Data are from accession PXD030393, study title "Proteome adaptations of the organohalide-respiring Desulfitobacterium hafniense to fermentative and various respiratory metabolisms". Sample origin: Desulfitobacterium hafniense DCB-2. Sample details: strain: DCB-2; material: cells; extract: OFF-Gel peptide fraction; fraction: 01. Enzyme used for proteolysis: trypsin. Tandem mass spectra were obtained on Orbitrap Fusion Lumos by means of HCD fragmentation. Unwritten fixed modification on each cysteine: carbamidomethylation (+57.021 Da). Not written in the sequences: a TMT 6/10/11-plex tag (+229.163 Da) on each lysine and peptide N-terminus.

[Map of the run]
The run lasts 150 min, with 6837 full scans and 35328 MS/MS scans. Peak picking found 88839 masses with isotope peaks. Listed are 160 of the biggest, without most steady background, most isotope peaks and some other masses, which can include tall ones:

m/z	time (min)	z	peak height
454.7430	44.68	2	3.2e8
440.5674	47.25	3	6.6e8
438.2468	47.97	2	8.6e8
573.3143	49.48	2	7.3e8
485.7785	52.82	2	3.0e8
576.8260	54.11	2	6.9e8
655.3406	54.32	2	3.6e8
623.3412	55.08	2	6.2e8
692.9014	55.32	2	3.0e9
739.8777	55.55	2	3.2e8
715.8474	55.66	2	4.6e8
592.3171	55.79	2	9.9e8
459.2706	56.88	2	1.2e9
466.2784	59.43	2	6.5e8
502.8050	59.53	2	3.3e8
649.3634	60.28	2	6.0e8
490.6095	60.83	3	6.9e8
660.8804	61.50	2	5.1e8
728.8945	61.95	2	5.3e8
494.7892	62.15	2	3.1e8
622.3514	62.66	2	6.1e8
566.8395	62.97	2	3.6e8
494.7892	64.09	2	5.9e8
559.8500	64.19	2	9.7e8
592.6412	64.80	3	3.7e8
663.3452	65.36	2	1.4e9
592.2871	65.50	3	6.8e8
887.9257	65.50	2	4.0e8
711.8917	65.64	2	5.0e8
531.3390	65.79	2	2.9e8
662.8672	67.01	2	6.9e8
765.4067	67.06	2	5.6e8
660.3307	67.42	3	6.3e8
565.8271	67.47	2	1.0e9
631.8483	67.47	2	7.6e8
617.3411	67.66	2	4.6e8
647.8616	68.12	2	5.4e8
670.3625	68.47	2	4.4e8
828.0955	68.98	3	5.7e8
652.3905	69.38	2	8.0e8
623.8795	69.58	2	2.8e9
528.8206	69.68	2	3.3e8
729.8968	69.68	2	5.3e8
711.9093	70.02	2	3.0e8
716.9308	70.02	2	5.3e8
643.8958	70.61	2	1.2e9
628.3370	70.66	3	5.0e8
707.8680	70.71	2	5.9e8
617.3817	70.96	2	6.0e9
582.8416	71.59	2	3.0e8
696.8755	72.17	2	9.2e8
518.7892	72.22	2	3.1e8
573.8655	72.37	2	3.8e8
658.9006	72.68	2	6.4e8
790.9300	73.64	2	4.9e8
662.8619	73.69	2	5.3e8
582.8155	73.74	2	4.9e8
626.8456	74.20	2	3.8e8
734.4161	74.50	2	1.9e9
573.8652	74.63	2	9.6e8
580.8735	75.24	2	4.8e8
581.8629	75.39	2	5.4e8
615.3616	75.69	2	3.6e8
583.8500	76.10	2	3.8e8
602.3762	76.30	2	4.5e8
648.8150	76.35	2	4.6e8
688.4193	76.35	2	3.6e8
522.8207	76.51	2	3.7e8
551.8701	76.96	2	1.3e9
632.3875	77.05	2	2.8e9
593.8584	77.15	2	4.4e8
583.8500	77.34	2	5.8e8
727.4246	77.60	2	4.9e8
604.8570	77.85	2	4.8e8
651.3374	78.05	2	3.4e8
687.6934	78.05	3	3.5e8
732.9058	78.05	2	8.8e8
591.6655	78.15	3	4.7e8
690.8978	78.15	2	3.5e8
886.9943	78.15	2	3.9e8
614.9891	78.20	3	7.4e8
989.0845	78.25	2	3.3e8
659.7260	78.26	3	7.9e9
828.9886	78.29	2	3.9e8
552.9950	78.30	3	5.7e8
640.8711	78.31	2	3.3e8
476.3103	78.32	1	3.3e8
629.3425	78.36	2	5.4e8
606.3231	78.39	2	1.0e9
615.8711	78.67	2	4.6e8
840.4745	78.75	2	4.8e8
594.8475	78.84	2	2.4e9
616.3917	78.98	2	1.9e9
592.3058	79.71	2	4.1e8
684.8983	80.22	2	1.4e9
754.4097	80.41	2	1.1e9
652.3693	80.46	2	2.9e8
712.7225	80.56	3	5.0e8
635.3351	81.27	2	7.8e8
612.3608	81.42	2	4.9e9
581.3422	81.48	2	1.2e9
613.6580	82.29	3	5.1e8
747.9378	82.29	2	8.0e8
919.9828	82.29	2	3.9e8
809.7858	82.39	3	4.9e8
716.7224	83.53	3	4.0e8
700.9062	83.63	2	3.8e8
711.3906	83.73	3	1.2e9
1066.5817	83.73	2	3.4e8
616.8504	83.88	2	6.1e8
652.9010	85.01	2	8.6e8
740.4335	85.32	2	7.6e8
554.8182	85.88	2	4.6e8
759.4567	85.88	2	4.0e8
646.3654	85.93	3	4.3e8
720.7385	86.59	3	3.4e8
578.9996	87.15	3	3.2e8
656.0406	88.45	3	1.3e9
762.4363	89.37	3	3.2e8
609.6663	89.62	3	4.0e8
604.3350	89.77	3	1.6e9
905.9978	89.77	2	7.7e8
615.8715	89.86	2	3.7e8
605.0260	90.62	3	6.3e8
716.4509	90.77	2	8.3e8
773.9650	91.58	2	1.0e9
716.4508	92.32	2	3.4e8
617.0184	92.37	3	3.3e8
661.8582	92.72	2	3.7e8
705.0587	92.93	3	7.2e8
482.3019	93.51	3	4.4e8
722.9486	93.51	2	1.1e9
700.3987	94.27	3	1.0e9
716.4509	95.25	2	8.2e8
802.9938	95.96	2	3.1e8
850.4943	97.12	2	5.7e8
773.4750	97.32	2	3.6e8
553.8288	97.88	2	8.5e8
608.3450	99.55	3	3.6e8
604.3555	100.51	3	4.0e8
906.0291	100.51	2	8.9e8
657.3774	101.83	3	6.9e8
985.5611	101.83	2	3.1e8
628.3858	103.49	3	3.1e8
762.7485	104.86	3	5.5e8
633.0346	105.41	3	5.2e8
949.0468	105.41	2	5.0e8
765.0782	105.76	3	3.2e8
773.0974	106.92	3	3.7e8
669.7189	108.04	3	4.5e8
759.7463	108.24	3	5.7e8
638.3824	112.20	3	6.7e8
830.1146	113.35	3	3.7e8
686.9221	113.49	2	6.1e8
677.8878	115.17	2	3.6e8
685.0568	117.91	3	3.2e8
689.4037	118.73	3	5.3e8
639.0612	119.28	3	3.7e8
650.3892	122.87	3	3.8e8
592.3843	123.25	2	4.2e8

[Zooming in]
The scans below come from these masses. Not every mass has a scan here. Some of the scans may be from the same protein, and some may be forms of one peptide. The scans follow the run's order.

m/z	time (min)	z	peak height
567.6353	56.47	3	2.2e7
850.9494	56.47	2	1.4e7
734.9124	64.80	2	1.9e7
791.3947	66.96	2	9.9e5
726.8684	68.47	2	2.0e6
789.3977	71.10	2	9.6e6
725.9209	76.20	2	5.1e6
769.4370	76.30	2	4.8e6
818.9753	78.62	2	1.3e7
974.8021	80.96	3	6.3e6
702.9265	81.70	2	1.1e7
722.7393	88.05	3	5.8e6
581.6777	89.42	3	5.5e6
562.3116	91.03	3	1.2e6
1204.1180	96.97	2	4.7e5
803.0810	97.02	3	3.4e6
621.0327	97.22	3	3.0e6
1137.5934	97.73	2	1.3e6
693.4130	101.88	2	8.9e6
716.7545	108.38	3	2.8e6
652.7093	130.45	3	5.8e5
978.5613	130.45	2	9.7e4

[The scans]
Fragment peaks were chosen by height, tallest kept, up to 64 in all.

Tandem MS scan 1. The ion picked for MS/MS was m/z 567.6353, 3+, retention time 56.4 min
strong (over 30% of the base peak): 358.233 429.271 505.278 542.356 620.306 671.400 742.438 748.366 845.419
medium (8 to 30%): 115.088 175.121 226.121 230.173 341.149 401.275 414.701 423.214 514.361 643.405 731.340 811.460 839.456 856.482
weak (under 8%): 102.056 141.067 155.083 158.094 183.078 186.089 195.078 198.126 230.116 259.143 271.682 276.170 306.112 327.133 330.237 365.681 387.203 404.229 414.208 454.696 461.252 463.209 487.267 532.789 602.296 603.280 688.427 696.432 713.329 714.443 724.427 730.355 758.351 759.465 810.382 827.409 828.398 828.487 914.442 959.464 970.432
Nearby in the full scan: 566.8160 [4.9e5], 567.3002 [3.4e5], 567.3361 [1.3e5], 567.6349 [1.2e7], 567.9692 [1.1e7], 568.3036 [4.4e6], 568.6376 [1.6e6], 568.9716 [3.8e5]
Peptide matches:
- QALEANPQDTQTR | high
Peak annotations: y1 (175.121), y2 (276.170), y3 (404.229), y4 (505.278), y5 (620.306), y6 (748.366), y7 (845.419), y7^2 (423.214), y8 (959.464), b1 (358.233), b2 (429.271), b3 (542.356), b4 (671.400), b5 (742.438), b6 (856.482), y1-NH3 (158.094), y2-NH3 (259.143), y3-NH3 (387.203), y4-H2O (487.267), y5-H2O (602.296), y5-NH3 (603.280), y6-H2O (730.355), y6-NH3 (731.340), y6-H2O^2 (365.681), y7-H2O (827.409), y7-NH3 (828.398), y7-H2O^2 (414.208), y7-NH3^2 (414.701), b5-H2O (724.427), b6-NH3 (839.456), a1 (330.237), a2 (401.275), a3 (514.361), a4 (643.405), a5 (714.443), a6 (828.487), internal-AN (186.089), internal-PQ-CO (198.126), internal-PQ (226.121), internal-TQ (230.116), internal-PQD (341.149), immonium E (102.056), tag ion (230.173)

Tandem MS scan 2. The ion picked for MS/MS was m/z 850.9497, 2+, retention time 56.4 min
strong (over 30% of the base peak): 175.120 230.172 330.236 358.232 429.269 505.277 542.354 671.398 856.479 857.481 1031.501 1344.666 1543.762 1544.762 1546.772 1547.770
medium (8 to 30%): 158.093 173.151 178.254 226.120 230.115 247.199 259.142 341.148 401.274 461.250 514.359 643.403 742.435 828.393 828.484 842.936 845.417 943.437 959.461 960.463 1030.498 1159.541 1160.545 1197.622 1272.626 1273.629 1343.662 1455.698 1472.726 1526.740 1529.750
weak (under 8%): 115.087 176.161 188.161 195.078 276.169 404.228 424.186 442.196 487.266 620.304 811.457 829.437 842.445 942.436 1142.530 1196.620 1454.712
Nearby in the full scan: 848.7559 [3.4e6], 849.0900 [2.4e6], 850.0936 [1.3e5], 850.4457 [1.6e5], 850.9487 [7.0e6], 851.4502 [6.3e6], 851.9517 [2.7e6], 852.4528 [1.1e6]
The same neutral mass as scan 1, in a different charge state and at about the same time. Shared peaks include scan 1's b6, y1, y2, y3, y4, y5, y7 and y8.
Peptide matches:
- QALEANPQDTQTR | high
Peak annotations: y1 (175.120), y2 (276.169), y3 (404.228), y4 (505.277), y5 (620.304), y7 (845.417), y8 (959.461), y9 (1030.498), y10 (1159.541), y11 (1272.626), y12 (1343.662), b1 (358.232), b2 (429.269), b3 (542.354), b4 (671.398), b5 (742.435), b6 (856.479), b9 (1196.620), y1-NH3 (158.093), y2-NH3 (259.142), y4-H2O (487.266), y7-NH3 (828.393), y8-NH3 (942.436), a1 (330.236), a2 (401.274), a3 (514.359), a4 (643.403), a6 (828.484), internal-PQ (226.120), internal-TQ (230.115), internal-PQD (341.148), internal-PQDT (442.196), tag ion (230.172), b6 M+1 (857.481), y8 M+1 (960.463)

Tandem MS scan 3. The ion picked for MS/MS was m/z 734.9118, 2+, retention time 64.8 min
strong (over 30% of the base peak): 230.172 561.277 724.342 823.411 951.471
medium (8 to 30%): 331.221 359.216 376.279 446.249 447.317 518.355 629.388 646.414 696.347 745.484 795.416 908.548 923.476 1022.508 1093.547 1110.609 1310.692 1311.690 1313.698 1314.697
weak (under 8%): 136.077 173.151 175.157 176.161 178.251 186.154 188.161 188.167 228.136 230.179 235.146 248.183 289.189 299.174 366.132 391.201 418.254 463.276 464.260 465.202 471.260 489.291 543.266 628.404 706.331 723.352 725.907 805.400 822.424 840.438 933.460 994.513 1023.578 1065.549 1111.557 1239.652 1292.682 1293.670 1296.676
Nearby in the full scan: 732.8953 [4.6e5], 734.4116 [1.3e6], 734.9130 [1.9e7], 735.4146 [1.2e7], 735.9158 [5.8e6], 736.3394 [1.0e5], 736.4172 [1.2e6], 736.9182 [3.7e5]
Peptide matches:
- ESDYVQAAK | high
Peak annotations: y1 (376.279), y2 (447.317), y3 (518.355), y4 (646.414), y5 (745.484), y6 (908.548), y7 (1023.578), y8 (1110.609), b1 (359.216), b2 (446.249), b3 (561.277), b4 (724.342), b5 (823.411), b6 (951.471), b7 (1022.508), b8 (1093.547), y4-H2O (628.404), y4-NH3 (629.388), b3-H2O (543.266), b4-H2O (706.331), b5-H2O (805.400), b6-H2O (933.460), a1 (331.221), a2 (418.254), a4 (696.347), a5 (795.416), a6 (923.476), a7 (994.513), a8 (1065.549), p-H2O^2 (725.907), internal-VQ (228.136), internal-VQA (299.174), internal-SDY (366.132), internal-YVQ (391.201), internal-SDYV (465.202), immonium Y (136.077), tag ion (230.172)

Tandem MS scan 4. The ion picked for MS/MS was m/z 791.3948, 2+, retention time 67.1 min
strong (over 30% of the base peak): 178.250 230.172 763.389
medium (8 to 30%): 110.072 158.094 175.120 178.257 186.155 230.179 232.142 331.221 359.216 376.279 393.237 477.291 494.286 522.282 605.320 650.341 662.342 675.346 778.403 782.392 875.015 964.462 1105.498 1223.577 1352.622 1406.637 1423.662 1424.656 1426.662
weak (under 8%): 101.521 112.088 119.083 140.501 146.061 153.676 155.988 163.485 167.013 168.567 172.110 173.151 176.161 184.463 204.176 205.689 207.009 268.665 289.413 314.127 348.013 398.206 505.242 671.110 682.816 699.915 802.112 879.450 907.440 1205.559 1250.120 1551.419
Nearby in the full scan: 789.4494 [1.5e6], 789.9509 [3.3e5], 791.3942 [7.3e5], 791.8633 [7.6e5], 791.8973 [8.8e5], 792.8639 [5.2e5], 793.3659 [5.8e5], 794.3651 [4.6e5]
Peptide matches:
- ETW(kyn)QEGLGSEGR | fairly high
Peak annotations: y1 (175.120), y2 (232.142), y5 (505.242), y7 (675.346), y11 (1223.577), b1 (359.216), b3 (650.341), b4 (778.403), b5 (907.440), b6 (964.462), y1-NH3 (158.094), y10-NH3 (1105.498), y11-H2O (1205.559), a1 (331.221), a5 (879.450), p-H2O^2 (782.392), immonium R-NH3 (112.088), tag ion (230.172)

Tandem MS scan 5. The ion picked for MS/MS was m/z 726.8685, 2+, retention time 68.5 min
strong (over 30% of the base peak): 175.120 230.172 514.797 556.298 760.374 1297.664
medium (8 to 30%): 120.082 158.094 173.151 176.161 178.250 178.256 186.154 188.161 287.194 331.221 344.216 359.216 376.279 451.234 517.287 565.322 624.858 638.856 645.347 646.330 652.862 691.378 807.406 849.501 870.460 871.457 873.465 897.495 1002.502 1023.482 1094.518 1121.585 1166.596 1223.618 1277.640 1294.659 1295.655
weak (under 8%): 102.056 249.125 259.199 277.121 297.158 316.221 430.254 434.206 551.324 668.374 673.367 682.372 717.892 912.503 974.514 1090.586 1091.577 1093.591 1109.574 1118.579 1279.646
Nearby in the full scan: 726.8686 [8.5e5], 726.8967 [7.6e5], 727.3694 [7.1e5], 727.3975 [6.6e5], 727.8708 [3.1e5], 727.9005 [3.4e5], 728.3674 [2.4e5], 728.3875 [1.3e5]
Peptide matches:
- EASENLEFER | high
Peak annotations: y1 (175.120), y3 (451.234), y6 (807.406), y8 (1023.482), y9 (1094.518), b1 (359.216), b2 (430.254), b3 (517.287), b4 (646.330), b5 (760.374), b6 (873.465), b7 (1002.502), y1-NH3 (158.094), y3-NH3 (434.206), a1 (331.221), a7 (974.514), immonium E (102.056), immonium F (120.082), tag ion (230.172)

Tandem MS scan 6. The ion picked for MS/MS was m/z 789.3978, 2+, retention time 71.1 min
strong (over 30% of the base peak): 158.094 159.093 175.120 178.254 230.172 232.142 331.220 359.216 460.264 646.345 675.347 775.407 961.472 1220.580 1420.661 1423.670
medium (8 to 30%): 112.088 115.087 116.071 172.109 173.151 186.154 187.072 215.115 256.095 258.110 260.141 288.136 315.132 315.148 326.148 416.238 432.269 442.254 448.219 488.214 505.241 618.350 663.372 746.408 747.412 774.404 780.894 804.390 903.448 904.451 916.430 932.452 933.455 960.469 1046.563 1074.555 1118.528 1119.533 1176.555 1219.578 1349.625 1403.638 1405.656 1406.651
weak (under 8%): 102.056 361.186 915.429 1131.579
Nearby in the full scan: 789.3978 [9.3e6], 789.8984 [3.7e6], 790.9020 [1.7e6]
Against scan 4, this peptide measures about 3.99 Da lighter. Shared peaks include scan 4's b1, y1, y2, y5 and y7. Moved by the same mass: that scan's b3 to 646.345, b4 to 774.404, b5 to 903.448, b6 to 960.469, y11 to 1219.578.
Peptide matches:
- ETWQEGLGSEGR | high
Peak annotations: y1 (175.120), y2 (232.142), y3 (361.186), y4 (448.219), y5 (505.241), y7 (675.347), y8 (804.390), y9 (932.452), y10 (1118.528), y11 (1219.578), b1 (359.216), b2 (460.264), b3 (646.345), b4 (774.404), b5 (903.448), b6 (960.469), y1-NH3 (158.094), y2-NH3 (215.115), y5-NH3 (488.214), y9-NH3 (915.429), b2-H2O (442.254), a1 (331.220), a2 (432.269), a3 (618.350), a4 (746.408), internal-EG (187.072), internal-QE (258.110), internal-TW-CO (260.141), internal-TW (288.136), internal-QEG (315.132), internal-WQ (315.148), immonium E (102.056), immonium R-NH3 (112.088), immonium W (159.093), tag ion (230.172)

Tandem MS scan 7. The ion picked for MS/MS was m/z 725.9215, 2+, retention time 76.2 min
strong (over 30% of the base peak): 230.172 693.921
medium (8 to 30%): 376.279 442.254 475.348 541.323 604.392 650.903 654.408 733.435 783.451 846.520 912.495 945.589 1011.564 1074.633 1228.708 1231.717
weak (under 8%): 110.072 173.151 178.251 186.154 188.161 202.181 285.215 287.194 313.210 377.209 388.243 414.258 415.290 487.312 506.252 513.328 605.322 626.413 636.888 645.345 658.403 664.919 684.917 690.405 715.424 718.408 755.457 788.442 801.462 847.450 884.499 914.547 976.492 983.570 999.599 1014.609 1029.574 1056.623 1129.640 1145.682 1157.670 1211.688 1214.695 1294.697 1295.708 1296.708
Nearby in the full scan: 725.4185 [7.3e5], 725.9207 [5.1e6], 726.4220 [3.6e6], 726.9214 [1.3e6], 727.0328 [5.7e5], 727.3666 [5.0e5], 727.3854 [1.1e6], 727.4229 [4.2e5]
Peptide matches:
- M(ox)EVIEEVK | high
Peak annotations: y1 (376.279), y2 (475.348), y3 (604.392), y4 (733.435), y5 (846.520), y6 (945.589), y7 (1074.633), b1 (377.209), b2 (506.252), b3 (605.322), b4 (718.408), b5 (847.450), b6 (976.492), y4-H2O (715.424), y7-H2O (1056.623), b2-CH4SO (442.254), b3-CH4SO (541.323), b4-CH4SO (654.408), b5-CH4SO (783.451), b6-CH4SO (912.495), b7-CH4SO (1011.564), p-CH4SO^2 (693.921), tag ion (230.172)

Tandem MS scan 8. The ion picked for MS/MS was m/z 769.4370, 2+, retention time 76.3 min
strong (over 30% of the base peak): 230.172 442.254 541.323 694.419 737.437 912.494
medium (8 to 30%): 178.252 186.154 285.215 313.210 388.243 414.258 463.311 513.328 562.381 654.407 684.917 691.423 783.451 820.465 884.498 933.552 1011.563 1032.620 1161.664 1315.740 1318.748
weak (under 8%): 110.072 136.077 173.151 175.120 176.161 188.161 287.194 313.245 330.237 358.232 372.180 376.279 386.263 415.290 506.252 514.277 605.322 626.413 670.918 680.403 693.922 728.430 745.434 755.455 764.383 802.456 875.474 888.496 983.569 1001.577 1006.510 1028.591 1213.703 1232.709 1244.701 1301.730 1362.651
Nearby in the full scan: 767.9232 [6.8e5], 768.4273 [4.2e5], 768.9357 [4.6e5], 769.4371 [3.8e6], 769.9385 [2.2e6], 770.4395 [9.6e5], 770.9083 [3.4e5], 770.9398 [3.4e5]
Against scan 7, the neutral mass is about 87.03 Da heavier. Shared peaks include scan 7's b2 and b3. Shifted by that mass: scan 7's y1 to 463.311 (y2 here), y2 to 562.381 (y3 here), y3 to 691.423 (y4 here), y4 to 820.465 (y5 here), y5 to 933.552 (y6 here).
Peptide matches:
- M(ox)EVIEEVKS | high
Peak annotations: y2 (463.311), y3 (562.381), y4 (691.423), y5 (820.465), y6 (933.552), y7 (1032.620), y8 (1161.664), b2 (506.252), b3 (605.322), y5-H2O (802.456), b2-CH4SO (442.254), b3-CH4SO (541.323), b4-CH4SO (654.407), b5-CH4SO (783.451), b6-CH4SO (912.494), b7-CH4SO (1011.563), p-CH4SO^2 (737.437), tag ion (230.172)

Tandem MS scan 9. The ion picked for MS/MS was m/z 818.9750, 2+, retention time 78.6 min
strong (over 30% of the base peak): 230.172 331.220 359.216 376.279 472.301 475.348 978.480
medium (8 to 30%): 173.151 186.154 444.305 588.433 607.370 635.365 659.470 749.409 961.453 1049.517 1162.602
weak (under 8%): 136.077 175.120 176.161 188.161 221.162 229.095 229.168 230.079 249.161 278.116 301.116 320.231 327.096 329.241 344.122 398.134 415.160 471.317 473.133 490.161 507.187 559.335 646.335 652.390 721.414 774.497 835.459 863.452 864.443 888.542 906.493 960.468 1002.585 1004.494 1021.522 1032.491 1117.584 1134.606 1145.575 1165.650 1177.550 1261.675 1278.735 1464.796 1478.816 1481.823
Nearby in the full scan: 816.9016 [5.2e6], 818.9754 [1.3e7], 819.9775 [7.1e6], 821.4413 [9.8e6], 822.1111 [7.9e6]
Peptide matches:
- EIYNNDAIVK | high
Peak annotations: y1 (376.279), y2 (475.348), y3 (588.433), y4 (659.470), y5 (774.497), y6 (888.542), y7 (1002.585), y8 (1165.650), y9 (1278.735), b1 (359.216), b2 (472.301), b3 (635.365), b4 (749.409), b5 (863.452), b6 (978.480), b7 (1049.517), b8 (1162.602), b9 (1261.675), b6-H2O (960.468), b6-NH3 (961.453), b7-NH3 (1032.491), b8-NH3 (1145.575), a1 (331.220), a2 (444.305), a3 (607.370), a4 (721.414), a5 (835.459), a7 (1021.522), a8 (1134.606), internal-NN (229.095), internal-ND (230.079), internal-YN (278.116), internal-NDA (301.116), internal-NND (344.122), internal-NNDA (415.160), internal-YNND (507.187), immonium Y (136.077), tag ion (230.172)

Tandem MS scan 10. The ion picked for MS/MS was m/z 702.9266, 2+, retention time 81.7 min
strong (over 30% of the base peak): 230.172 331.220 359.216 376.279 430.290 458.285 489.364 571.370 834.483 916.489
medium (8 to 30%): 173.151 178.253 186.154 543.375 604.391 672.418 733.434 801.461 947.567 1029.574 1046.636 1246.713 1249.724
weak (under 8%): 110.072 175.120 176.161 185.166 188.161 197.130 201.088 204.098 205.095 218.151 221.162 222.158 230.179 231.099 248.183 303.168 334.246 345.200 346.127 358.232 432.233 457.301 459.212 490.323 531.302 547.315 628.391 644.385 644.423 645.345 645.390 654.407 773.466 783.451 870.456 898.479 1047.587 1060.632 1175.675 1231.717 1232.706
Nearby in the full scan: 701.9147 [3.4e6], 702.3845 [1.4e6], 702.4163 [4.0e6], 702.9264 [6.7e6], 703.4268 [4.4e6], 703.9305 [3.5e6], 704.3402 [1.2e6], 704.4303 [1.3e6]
Peptide matches:
- EVITEDLK | high
Peak annotations: y1 (376.279), y2 (489.364), y3 (604.391), y4 (733.434), y5 (834.483), y6 (947.567), y7 (1046.636), b1 (359.216), b2 (458.285), b3 (571.370), b4 (672.418), b5 (801.461), b6 (916.489), b7 (1029.574), b4-H2O (654.407), b5-H2O (783.451), b6-H2O (898.479), a1 (331.220), a2 (430.290), a3 (543.375), a4 (644.423), a5 (773.466), internal-TE (231.099), internal-TED (346.127), internal-ITED (459.212), tag ion (230.172)

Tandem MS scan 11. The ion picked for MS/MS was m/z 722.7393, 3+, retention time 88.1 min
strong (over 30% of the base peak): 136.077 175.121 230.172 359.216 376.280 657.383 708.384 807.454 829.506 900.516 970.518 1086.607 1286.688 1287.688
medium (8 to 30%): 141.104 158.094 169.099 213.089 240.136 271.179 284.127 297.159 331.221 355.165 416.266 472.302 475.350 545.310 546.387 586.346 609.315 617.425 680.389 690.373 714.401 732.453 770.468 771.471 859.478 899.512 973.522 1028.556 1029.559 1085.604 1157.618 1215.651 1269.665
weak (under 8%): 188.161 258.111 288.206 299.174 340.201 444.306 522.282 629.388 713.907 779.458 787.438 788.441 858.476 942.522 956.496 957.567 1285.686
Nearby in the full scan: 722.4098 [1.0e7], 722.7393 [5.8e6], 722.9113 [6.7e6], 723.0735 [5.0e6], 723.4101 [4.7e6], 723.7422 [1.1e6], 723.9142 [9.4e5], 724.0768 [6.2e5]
Peptide matches:
- EYSVVYPAAGAPDAAVK | high
Peak annotations: y1 (376.280), y2 (475.350), y3 (546.387), y4 (617.425), y5 (732.453), y6 (829.506), y8 (957.567), y12^2 (680.389), y14^2 (779.458), b1 (359.216), b2 (522.282), b3 (609.315), b4 (708.384), b5 (807.454), b6 (970.518), b4-H2O (690.373), a1 (331.221), a6 (942.522), internal-PAA (240.136), internal-DAA (258.111), internal-APD (284.127), internal-PAAG (297.159), internal-APDA (355.165), immonium Y (136.077), tag ion (230.172)
Likely also present: ELNALEEQLR, charge 2, m/z 722.41; its peaks: y1 (175.121), y2 (288.206), y3 (416.266), b2 (472.302), y4 (545.310), b3 (586.346), b4 (657.383), b5 (770.468), y6 (787.438), y7 (858.476), b6 (899.512), b7 (1028.556), y9 (1085.604)

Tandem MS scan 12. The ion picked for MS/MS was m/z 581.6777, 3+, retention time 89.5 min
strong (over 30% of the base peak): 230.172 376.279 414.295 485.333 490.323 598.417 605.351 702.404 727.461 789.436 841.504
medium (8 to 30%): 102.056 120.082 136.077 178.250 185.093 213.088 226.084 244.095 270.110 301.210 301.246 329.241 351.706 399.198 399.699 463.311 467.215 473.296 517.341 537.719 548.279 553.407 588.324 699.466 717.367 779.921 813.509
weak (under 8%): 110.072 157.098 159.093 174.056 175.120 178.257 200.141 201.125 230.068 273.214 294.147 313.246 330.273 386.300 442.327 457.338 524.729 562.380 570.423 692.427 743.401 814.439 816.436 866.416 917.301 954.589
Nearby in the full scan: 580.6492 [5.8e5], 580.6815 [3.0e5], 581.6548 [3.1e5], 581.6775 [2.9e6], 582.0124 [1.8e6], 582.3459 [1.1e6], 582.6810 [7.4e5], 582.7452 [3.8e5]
Peptide matches:
- ALALENISPDNK | high
Peak annotations: y1 (376.279), y2 (490.323), y3 (605.351), y4 (702.404), y4^2 (351.706), y5 (789.436), b1 (301.210), b2 (414.295), b3 (485.333), b4 (598.417), b5 (727.461), b6 (841.504), b7 (954.589), y2-NH3 (473.296), y3-NH3 (588.324), a1 (273.214), a2 (386.300), a3 (457.338), a4 (570.423), a5 (699.466), a6 (813.509), internal-SP-CO (157.098), internal-SP (185.093), internal-IS (201.125), internal-PD (213.088), internal-EN-H2O (226.084), internal-EN (244.095), immonium E (102.056), tag ion (230.172)

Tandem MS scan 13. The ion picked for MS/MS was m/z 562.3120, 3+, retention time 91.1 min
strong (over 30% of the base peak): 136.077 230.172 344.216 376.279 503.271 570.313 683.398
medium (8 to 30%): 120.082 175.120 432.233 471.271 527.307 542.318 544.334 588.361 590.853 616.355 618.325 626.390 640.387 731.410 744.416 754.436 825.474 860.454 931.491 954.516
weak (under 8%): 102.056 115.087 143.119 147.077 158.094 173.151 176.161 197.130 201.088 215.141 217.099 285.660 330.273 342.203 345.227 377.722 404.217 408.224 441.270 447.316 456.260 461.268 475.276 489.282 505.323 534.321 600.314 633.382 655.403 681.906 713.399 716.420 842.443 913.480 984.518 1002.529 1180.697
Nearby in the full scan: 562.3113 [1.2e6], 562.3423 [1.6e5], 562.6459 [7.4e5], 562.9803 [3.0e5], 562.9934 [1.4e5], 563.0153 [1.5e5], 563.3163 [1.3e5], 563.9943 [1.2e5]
Peptide matches: unidentified

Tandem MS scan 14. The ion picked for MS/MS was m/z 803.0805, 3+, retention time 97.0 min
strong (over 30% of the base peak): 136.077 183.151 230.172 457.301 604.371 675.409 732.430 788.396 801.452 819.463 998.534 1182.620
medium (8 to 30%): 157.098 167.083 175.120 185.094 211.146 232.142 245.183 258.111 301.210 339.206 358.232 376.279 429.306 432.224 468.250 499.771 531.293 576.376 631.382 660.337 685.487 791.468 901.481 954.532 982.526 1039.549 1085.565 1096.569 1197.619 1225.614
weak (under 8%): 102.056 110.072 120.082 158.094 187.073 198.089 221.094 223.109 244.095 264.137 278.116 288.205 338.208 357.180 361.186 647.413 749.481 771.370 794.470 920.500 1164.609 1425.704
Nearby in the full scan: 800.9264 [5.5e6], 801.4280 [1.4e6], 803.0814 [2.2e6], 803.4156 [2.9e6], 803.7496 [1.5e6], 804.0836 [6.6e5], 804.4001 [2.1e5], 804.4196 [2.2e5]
Peptide matches:
- AGVFAGSYGGEPSPIQEVAEGR | high
Peak annotations: y1 (175.120), y2 (232.142), y3 (361.186), y4 (432.224), y5 (531.293), y6 (660.337), y7 (788.396), y8 (901.481), y9 (998.534), y9^2 (499.771), y10 (1085.565), y11 (1182.620), y14 (1425.704), b1 (301.210), b2 (358.232), b3 (457.301), b4 (604.371), b5 (675.409), b6 (732.430), b7 (819.463), b8 (982.526), b9 (1039.549), b10 (1096.569), b11 (1225.614), y1-NH3 (158.094), y7-NH3 (771.370), y11-H2O (1164.609), b7-H2O (801.452), a3 (429.306), a4 (576.376), a5 (647.413), a7 (791.468), a8 (954.532), a11 (1197.619), internal-GV (157.098), internal-PS-H2O (167.083), internal-PI-CO (183.151), internal-PS (185.094), internal-GE (187.073), internal-PI (211.146), internal-YG (221.094), internal-GGE (244.095), internal-QE (258.111), internal-YGG (278.116), internal-PIQ (339.206), internal-QEV (357.180), internal-PIQE (468.250), immonium E (102.056), immonium F (120.082), immonium Y (136.077), tag ion (230.172)

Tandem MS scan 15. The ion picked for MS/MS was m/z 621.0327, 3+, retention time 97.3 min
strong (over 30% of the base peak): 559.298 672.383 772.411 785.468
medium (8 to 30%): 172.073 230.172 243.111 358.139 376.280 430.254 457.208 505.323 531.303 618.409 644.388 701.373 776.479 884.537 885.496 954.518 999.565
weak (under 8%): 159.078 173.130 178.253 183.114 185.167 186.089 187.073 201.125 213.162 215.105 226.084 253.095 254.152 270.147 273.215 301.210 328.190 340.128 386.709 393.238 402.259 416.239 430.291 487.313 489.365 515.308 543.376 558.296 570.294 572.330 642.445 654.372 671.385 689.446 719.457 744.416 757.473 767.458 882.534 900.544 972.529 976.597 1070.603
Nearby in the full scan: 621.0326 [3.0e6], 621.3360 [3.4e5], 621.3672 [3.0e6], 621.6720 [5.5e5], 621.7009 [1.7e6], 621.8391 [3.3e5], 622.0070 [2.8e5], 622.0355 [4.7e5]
Peptide matches:
- GEVGEAISISALEK | high
Peak annotations: y1 (376.280), y2 (505.323), y3 (618.409), y4 (689.446), y5 (776.479), y7 (976.597), b2 (416.239), b3 (515.308), b4 (572.330), b5 (701.373), b6 (772.411), b7 (885.496), b8 (972.529), b8-H2O (954.518), a3 (487.313), a6 (744.416), tag ion (230.172)

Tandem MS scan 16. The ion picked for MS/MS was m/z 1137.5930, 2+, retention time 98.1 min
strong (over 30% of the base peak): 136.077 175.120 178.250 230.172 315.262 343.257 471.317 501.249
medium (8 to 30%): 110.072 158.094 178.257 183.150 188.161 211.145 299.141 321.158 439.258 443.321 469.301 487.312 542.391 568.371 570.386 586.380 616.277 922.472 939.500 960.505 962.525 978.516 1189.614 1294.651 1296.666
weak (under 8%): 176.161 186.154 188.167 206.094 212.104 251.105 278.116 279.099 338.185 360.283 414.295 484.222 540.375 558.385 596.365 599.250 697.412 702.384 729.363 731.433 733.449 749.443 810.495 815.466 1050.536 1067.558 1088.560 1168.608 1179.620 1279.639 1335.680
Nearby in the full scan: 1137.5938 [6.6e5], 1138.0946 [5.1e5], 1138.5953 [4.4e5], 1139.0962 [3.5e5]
Peptide matches: no peptide assigned

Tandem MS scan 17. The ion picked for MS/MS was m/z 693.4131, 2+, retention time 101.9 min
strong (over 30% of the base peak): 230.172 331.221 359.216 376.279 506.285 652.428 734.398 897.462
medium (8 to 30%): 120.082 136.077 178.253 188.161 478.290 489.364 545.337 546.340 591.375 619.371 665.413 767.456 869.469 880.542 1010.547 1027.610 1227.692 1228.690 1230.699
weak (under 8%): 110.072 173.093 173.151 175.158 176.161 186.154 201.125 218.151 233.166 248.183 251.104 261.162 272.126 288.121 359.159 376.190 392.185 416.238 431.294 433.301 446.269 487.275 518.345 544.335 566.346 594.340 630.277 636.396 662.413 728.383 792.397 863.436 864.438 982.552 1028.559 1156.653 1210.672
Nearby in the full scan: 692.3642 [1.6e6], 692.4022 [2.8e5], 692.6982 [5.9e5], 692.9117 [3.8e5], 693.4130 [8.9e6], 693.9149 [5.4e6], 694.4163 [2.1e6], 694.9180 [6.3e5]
Peptide matches:
- EFIDYLK | medium
- EFLDYIK | very low
Peak annotations, assuming the first: y1 (376.279), y2 (489.364), y3 (652.428), y4 (767.456), y5 (880.542), y6 (1027.610), b1 (359.216), b2 (506.285), b3 (619.371), b4 (734.398), b5 (897.462), b6 (1010.547), a1 (331.221), a2 (478.290), a3 (591.375), a5 (869.469), a6 (982.552), internal-FI-CO (233.166), internal-FI (261.162), internal-FID (376.190), internal-IDY (392.185), immonium F (120.082), immonium Y (136.077), tag ion (230.172)

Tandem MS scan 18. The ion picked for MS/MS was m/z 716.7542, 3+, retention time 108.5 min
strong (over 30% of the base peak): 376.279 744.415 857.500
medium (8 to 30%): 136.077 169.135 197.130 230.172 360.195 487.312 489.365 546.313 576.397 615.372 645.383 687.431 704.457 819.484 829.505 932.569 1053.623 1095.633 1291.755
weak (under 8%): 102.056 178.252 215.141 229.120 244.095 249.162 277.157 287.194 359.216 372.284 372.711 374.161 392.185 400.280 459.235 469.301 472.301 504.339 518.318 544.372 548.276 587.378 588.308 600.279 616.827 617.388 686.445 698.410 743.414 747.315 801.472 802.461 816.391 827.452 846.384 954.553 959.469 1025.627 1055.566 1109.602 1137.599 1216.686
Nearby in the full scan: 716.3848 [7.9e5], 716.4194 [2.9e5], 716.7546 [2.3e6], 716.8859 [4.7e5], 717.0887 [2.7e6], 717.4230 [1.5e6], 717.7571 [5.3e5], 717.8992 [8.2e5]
Peptide matches:
- GLSQEIPVYLDQSLK | high
Peak annotations: y1 (376.279), y2 (489.365), y3 (576.397), y4 (704.457), y5 (819.484), y6 (932.569), y7 (1095.633), y9 (1291.755), b1 (287.194), b2 (400.280), b3 (487.312), b4 (615.372), b5 (744.415), b6 (857.500), b7 (954.553), b8 (1053.623), b9 (1216.686), y4-H2O (686.445), y4-NH3 (687.431), y5-H2O (801.472), y5-NH3 (802.461), b3-H2O (469.301), a2 (372.284), a4 (587.378), a6 (829.505), a8 (1025.627), internal-PV-CO (169.135), internal-PV (197.130), internal-LD (229.120), internal-DQ (244.095), internal-YL-CO (249.162), internal-YL (277.157), internal-PVY (360.195), internal-YLD (392.185), internal-PVYLD (588.308), immonium E (102.056), immonium Y (136.077), tag ion (230.172)

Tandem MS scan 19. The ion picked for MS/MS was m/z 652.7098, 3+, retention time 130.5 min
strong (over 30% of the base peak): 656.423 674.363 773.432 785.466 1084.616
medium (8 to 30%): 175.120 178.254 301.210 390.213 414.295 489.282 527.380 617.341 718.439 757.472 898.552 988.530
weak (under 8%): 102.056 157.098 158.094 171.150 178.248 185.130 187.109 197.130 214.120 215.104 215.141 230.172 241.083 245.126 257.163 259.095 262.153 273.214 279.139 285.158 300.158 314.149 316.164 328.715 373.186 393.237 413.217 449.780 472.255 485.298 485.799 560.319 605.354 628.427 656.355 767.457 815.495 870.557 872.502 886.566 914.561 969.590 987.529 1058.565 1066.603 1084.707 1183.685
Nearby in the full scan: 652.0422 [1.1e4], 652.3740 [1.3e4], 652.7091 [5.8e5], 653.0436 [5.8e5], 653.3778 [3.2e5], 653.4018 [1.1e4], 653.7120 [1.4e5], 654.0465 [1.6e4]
Peptide matches:
- ALLEELADVVGGAVGASR | high
Peak annotations: y1 (175.120), y2 (262.153), y4 (390.213), y5 (489.282), y6 (560.319), y7 (617.341), y8 (674.363), y9 (773.432), y10 (872.502), y11 (987.529), y12 (1058.565), b1 (301.210), b2 (414.295), b3 (527.380), b4 (656.423), b5 (785.466), b6 (898.552), b7 (969.590), b8 (1084.616), b9 (1183.685), y1-NH3 (158.094), y2-NH3 (245.126), y3-NH3 (316.164), y4-NH3 (373.186), y5-NH3 (472.255), y8-H2O (656.355), b5-H2O (767.457), b8-H2O (1066.603), a1 (273.214), a4 (628.427), a5 (757.472), a6 (870.557), internal-VG (157.098), internal-LA (185.130), internal-DV-CO (187.109), internal-VGG (214.120), internal-DV (215.104), internal-EE-H2O (241.083), internal-EE (259.095), internal-VGGA (285.158), internal-LAD (300.158), immonium E (102.056), tag ion (230.172), y11 M+1 (988.530)

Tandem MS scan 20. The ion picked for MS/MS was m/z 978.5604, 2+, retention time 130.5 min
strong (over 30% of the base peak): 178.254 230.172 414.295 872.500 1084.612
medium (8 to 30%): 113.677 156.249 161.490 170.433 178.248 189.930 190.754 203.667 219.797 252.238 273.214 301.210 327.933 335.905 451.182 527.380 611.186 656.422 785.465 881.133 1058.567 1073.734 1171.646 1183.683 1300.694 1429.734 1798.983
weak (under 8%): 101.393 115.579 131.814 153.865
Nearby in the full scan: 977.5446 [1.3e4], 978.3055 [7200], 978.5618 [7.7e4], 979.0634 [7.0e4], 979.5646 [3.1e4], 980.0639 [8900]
Same neutral mass as scan 19, in a different charge state and at about the same time. Shared peaks include that scan's b2, b3, b4, b5, b8, b9, y10 and y12.
Peptide matches:
- ALLEELADVVGGAVGASR | fairly high
Peak annotations: y10 (872.500), y12 (1058.567), y13 (1171.646), y14 (1300.694), y15 (1429.734), b1 (301.210), b2 (414.295), b3 (527.380), b4 (656.422), b5 (785.465), b8 (1084.612), b9 (1183.683), a1 (273.214), tag ion (230.172)

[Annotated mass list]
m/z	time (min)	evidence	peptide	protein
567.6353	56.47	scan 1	QALEANPQDTQTR	Tetratricopeptide TPR_2 repeat protein (B8G0H5)
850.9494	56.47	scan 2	QALEANPQDTQTR	Tetratricopeptide TPR_2 repeat protein (B8G0H5)
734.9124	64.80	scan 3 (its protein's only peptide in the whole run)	ESDYVQAAK	Binding-protein-dependent transport systems inner membrane component (B8G1Z9) (rests on one peptide)
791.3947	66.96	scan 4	ETW(kyn)QEGLGSEGR	FAD dependent oxidoreductase (B8G1B5)
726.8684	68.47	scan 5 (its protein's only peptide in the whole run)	EASENLEFER	uvrC (rests on one peptide)
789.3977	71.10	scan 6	ETWQEGLGSEGR	FAD dependent oxidoreductase (B8G1B5)
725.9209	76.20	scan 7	M(ox)EVIEEVK	FAD dependent oxidoreductase (B8G1B5)
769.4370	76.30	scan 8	M(ox)EVIEEVKS	FAD dependent oxidoreductase (B8G1B5)
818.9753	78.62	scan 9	EIYNNDAIVK	FAD dependent oxidoreductase (B8G1B5)
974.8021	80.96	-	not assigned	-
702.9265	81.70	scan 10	EVITEDLK	FAD dependent oxidoreductase (B8G1B5)
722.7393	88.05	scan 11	EYSVVYPAAGAPDAAVK	YbaK/prolyl-tRNA synthetase associated region (B8FUM5)
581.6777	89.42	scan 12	ALALENISPDNK	Tetratricopeptide TPR_2 repeat protein (B8G0H5)
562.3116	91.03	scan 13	not assigned	-
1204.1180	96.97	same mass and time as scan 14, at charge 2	AGVFAGSYGGEPSPIQEVAEGR	FAD dependent oxidoreductase (B8G1B5)
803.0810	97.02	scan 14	AGVFAGSYGGEPSPIQEVAEGR	FAD dependent oxidoreductase (B8G1B5)
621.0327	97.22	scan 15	GEVGEAISISALEK	FAD dependent oxidoreductase (B8G1B5)
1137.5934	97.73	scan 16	not assigned	-
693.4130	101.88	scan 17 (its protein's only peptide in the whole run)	EFIDYLK (I or L uncertain)	Nitrate reductase (B8FUX1) (rests on one peptide)
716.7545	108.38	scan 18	GLSQEIPVYLDQSLK	YbaK/prolyl-tRNA synthetase associated region (B8FUM5)
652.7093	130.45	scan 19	ALLEELADVVGGAVGASR	Electron transfer flavoprotein alpha/beta-subunit (B8FXG5)
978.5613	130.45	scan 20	ALLEELADVVGGAVGASR	Electron transfer flavoprotein alpha/beta-subunit (B8FXG5)

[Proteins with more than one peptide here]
- Scans 1, 2 and 12: 2 peptides of Tetratricopeptide TPR_2 repeat protein (Dhaf_4917, B8G0H5). These scans cover residues 49-61 and 169-180 of its 214 residues.
- Scans 4, 6, 7, 8, 9, 10, 14 and 15: 7 peptides of FAD dependent oxidoreductase (Dhaf_3145, B8G1B5). These scans cover residues 79-92, 162-169, 230-251, 342-351, 669-680 and 761-769 of its 769 residues.
- Scans 11 and 18: 2 peptides of YbaK/prolyl-tRNA synthetase associated region (Dhaf_4290, B8FUM5). These scans cover residues 101-132 of its 152 residues.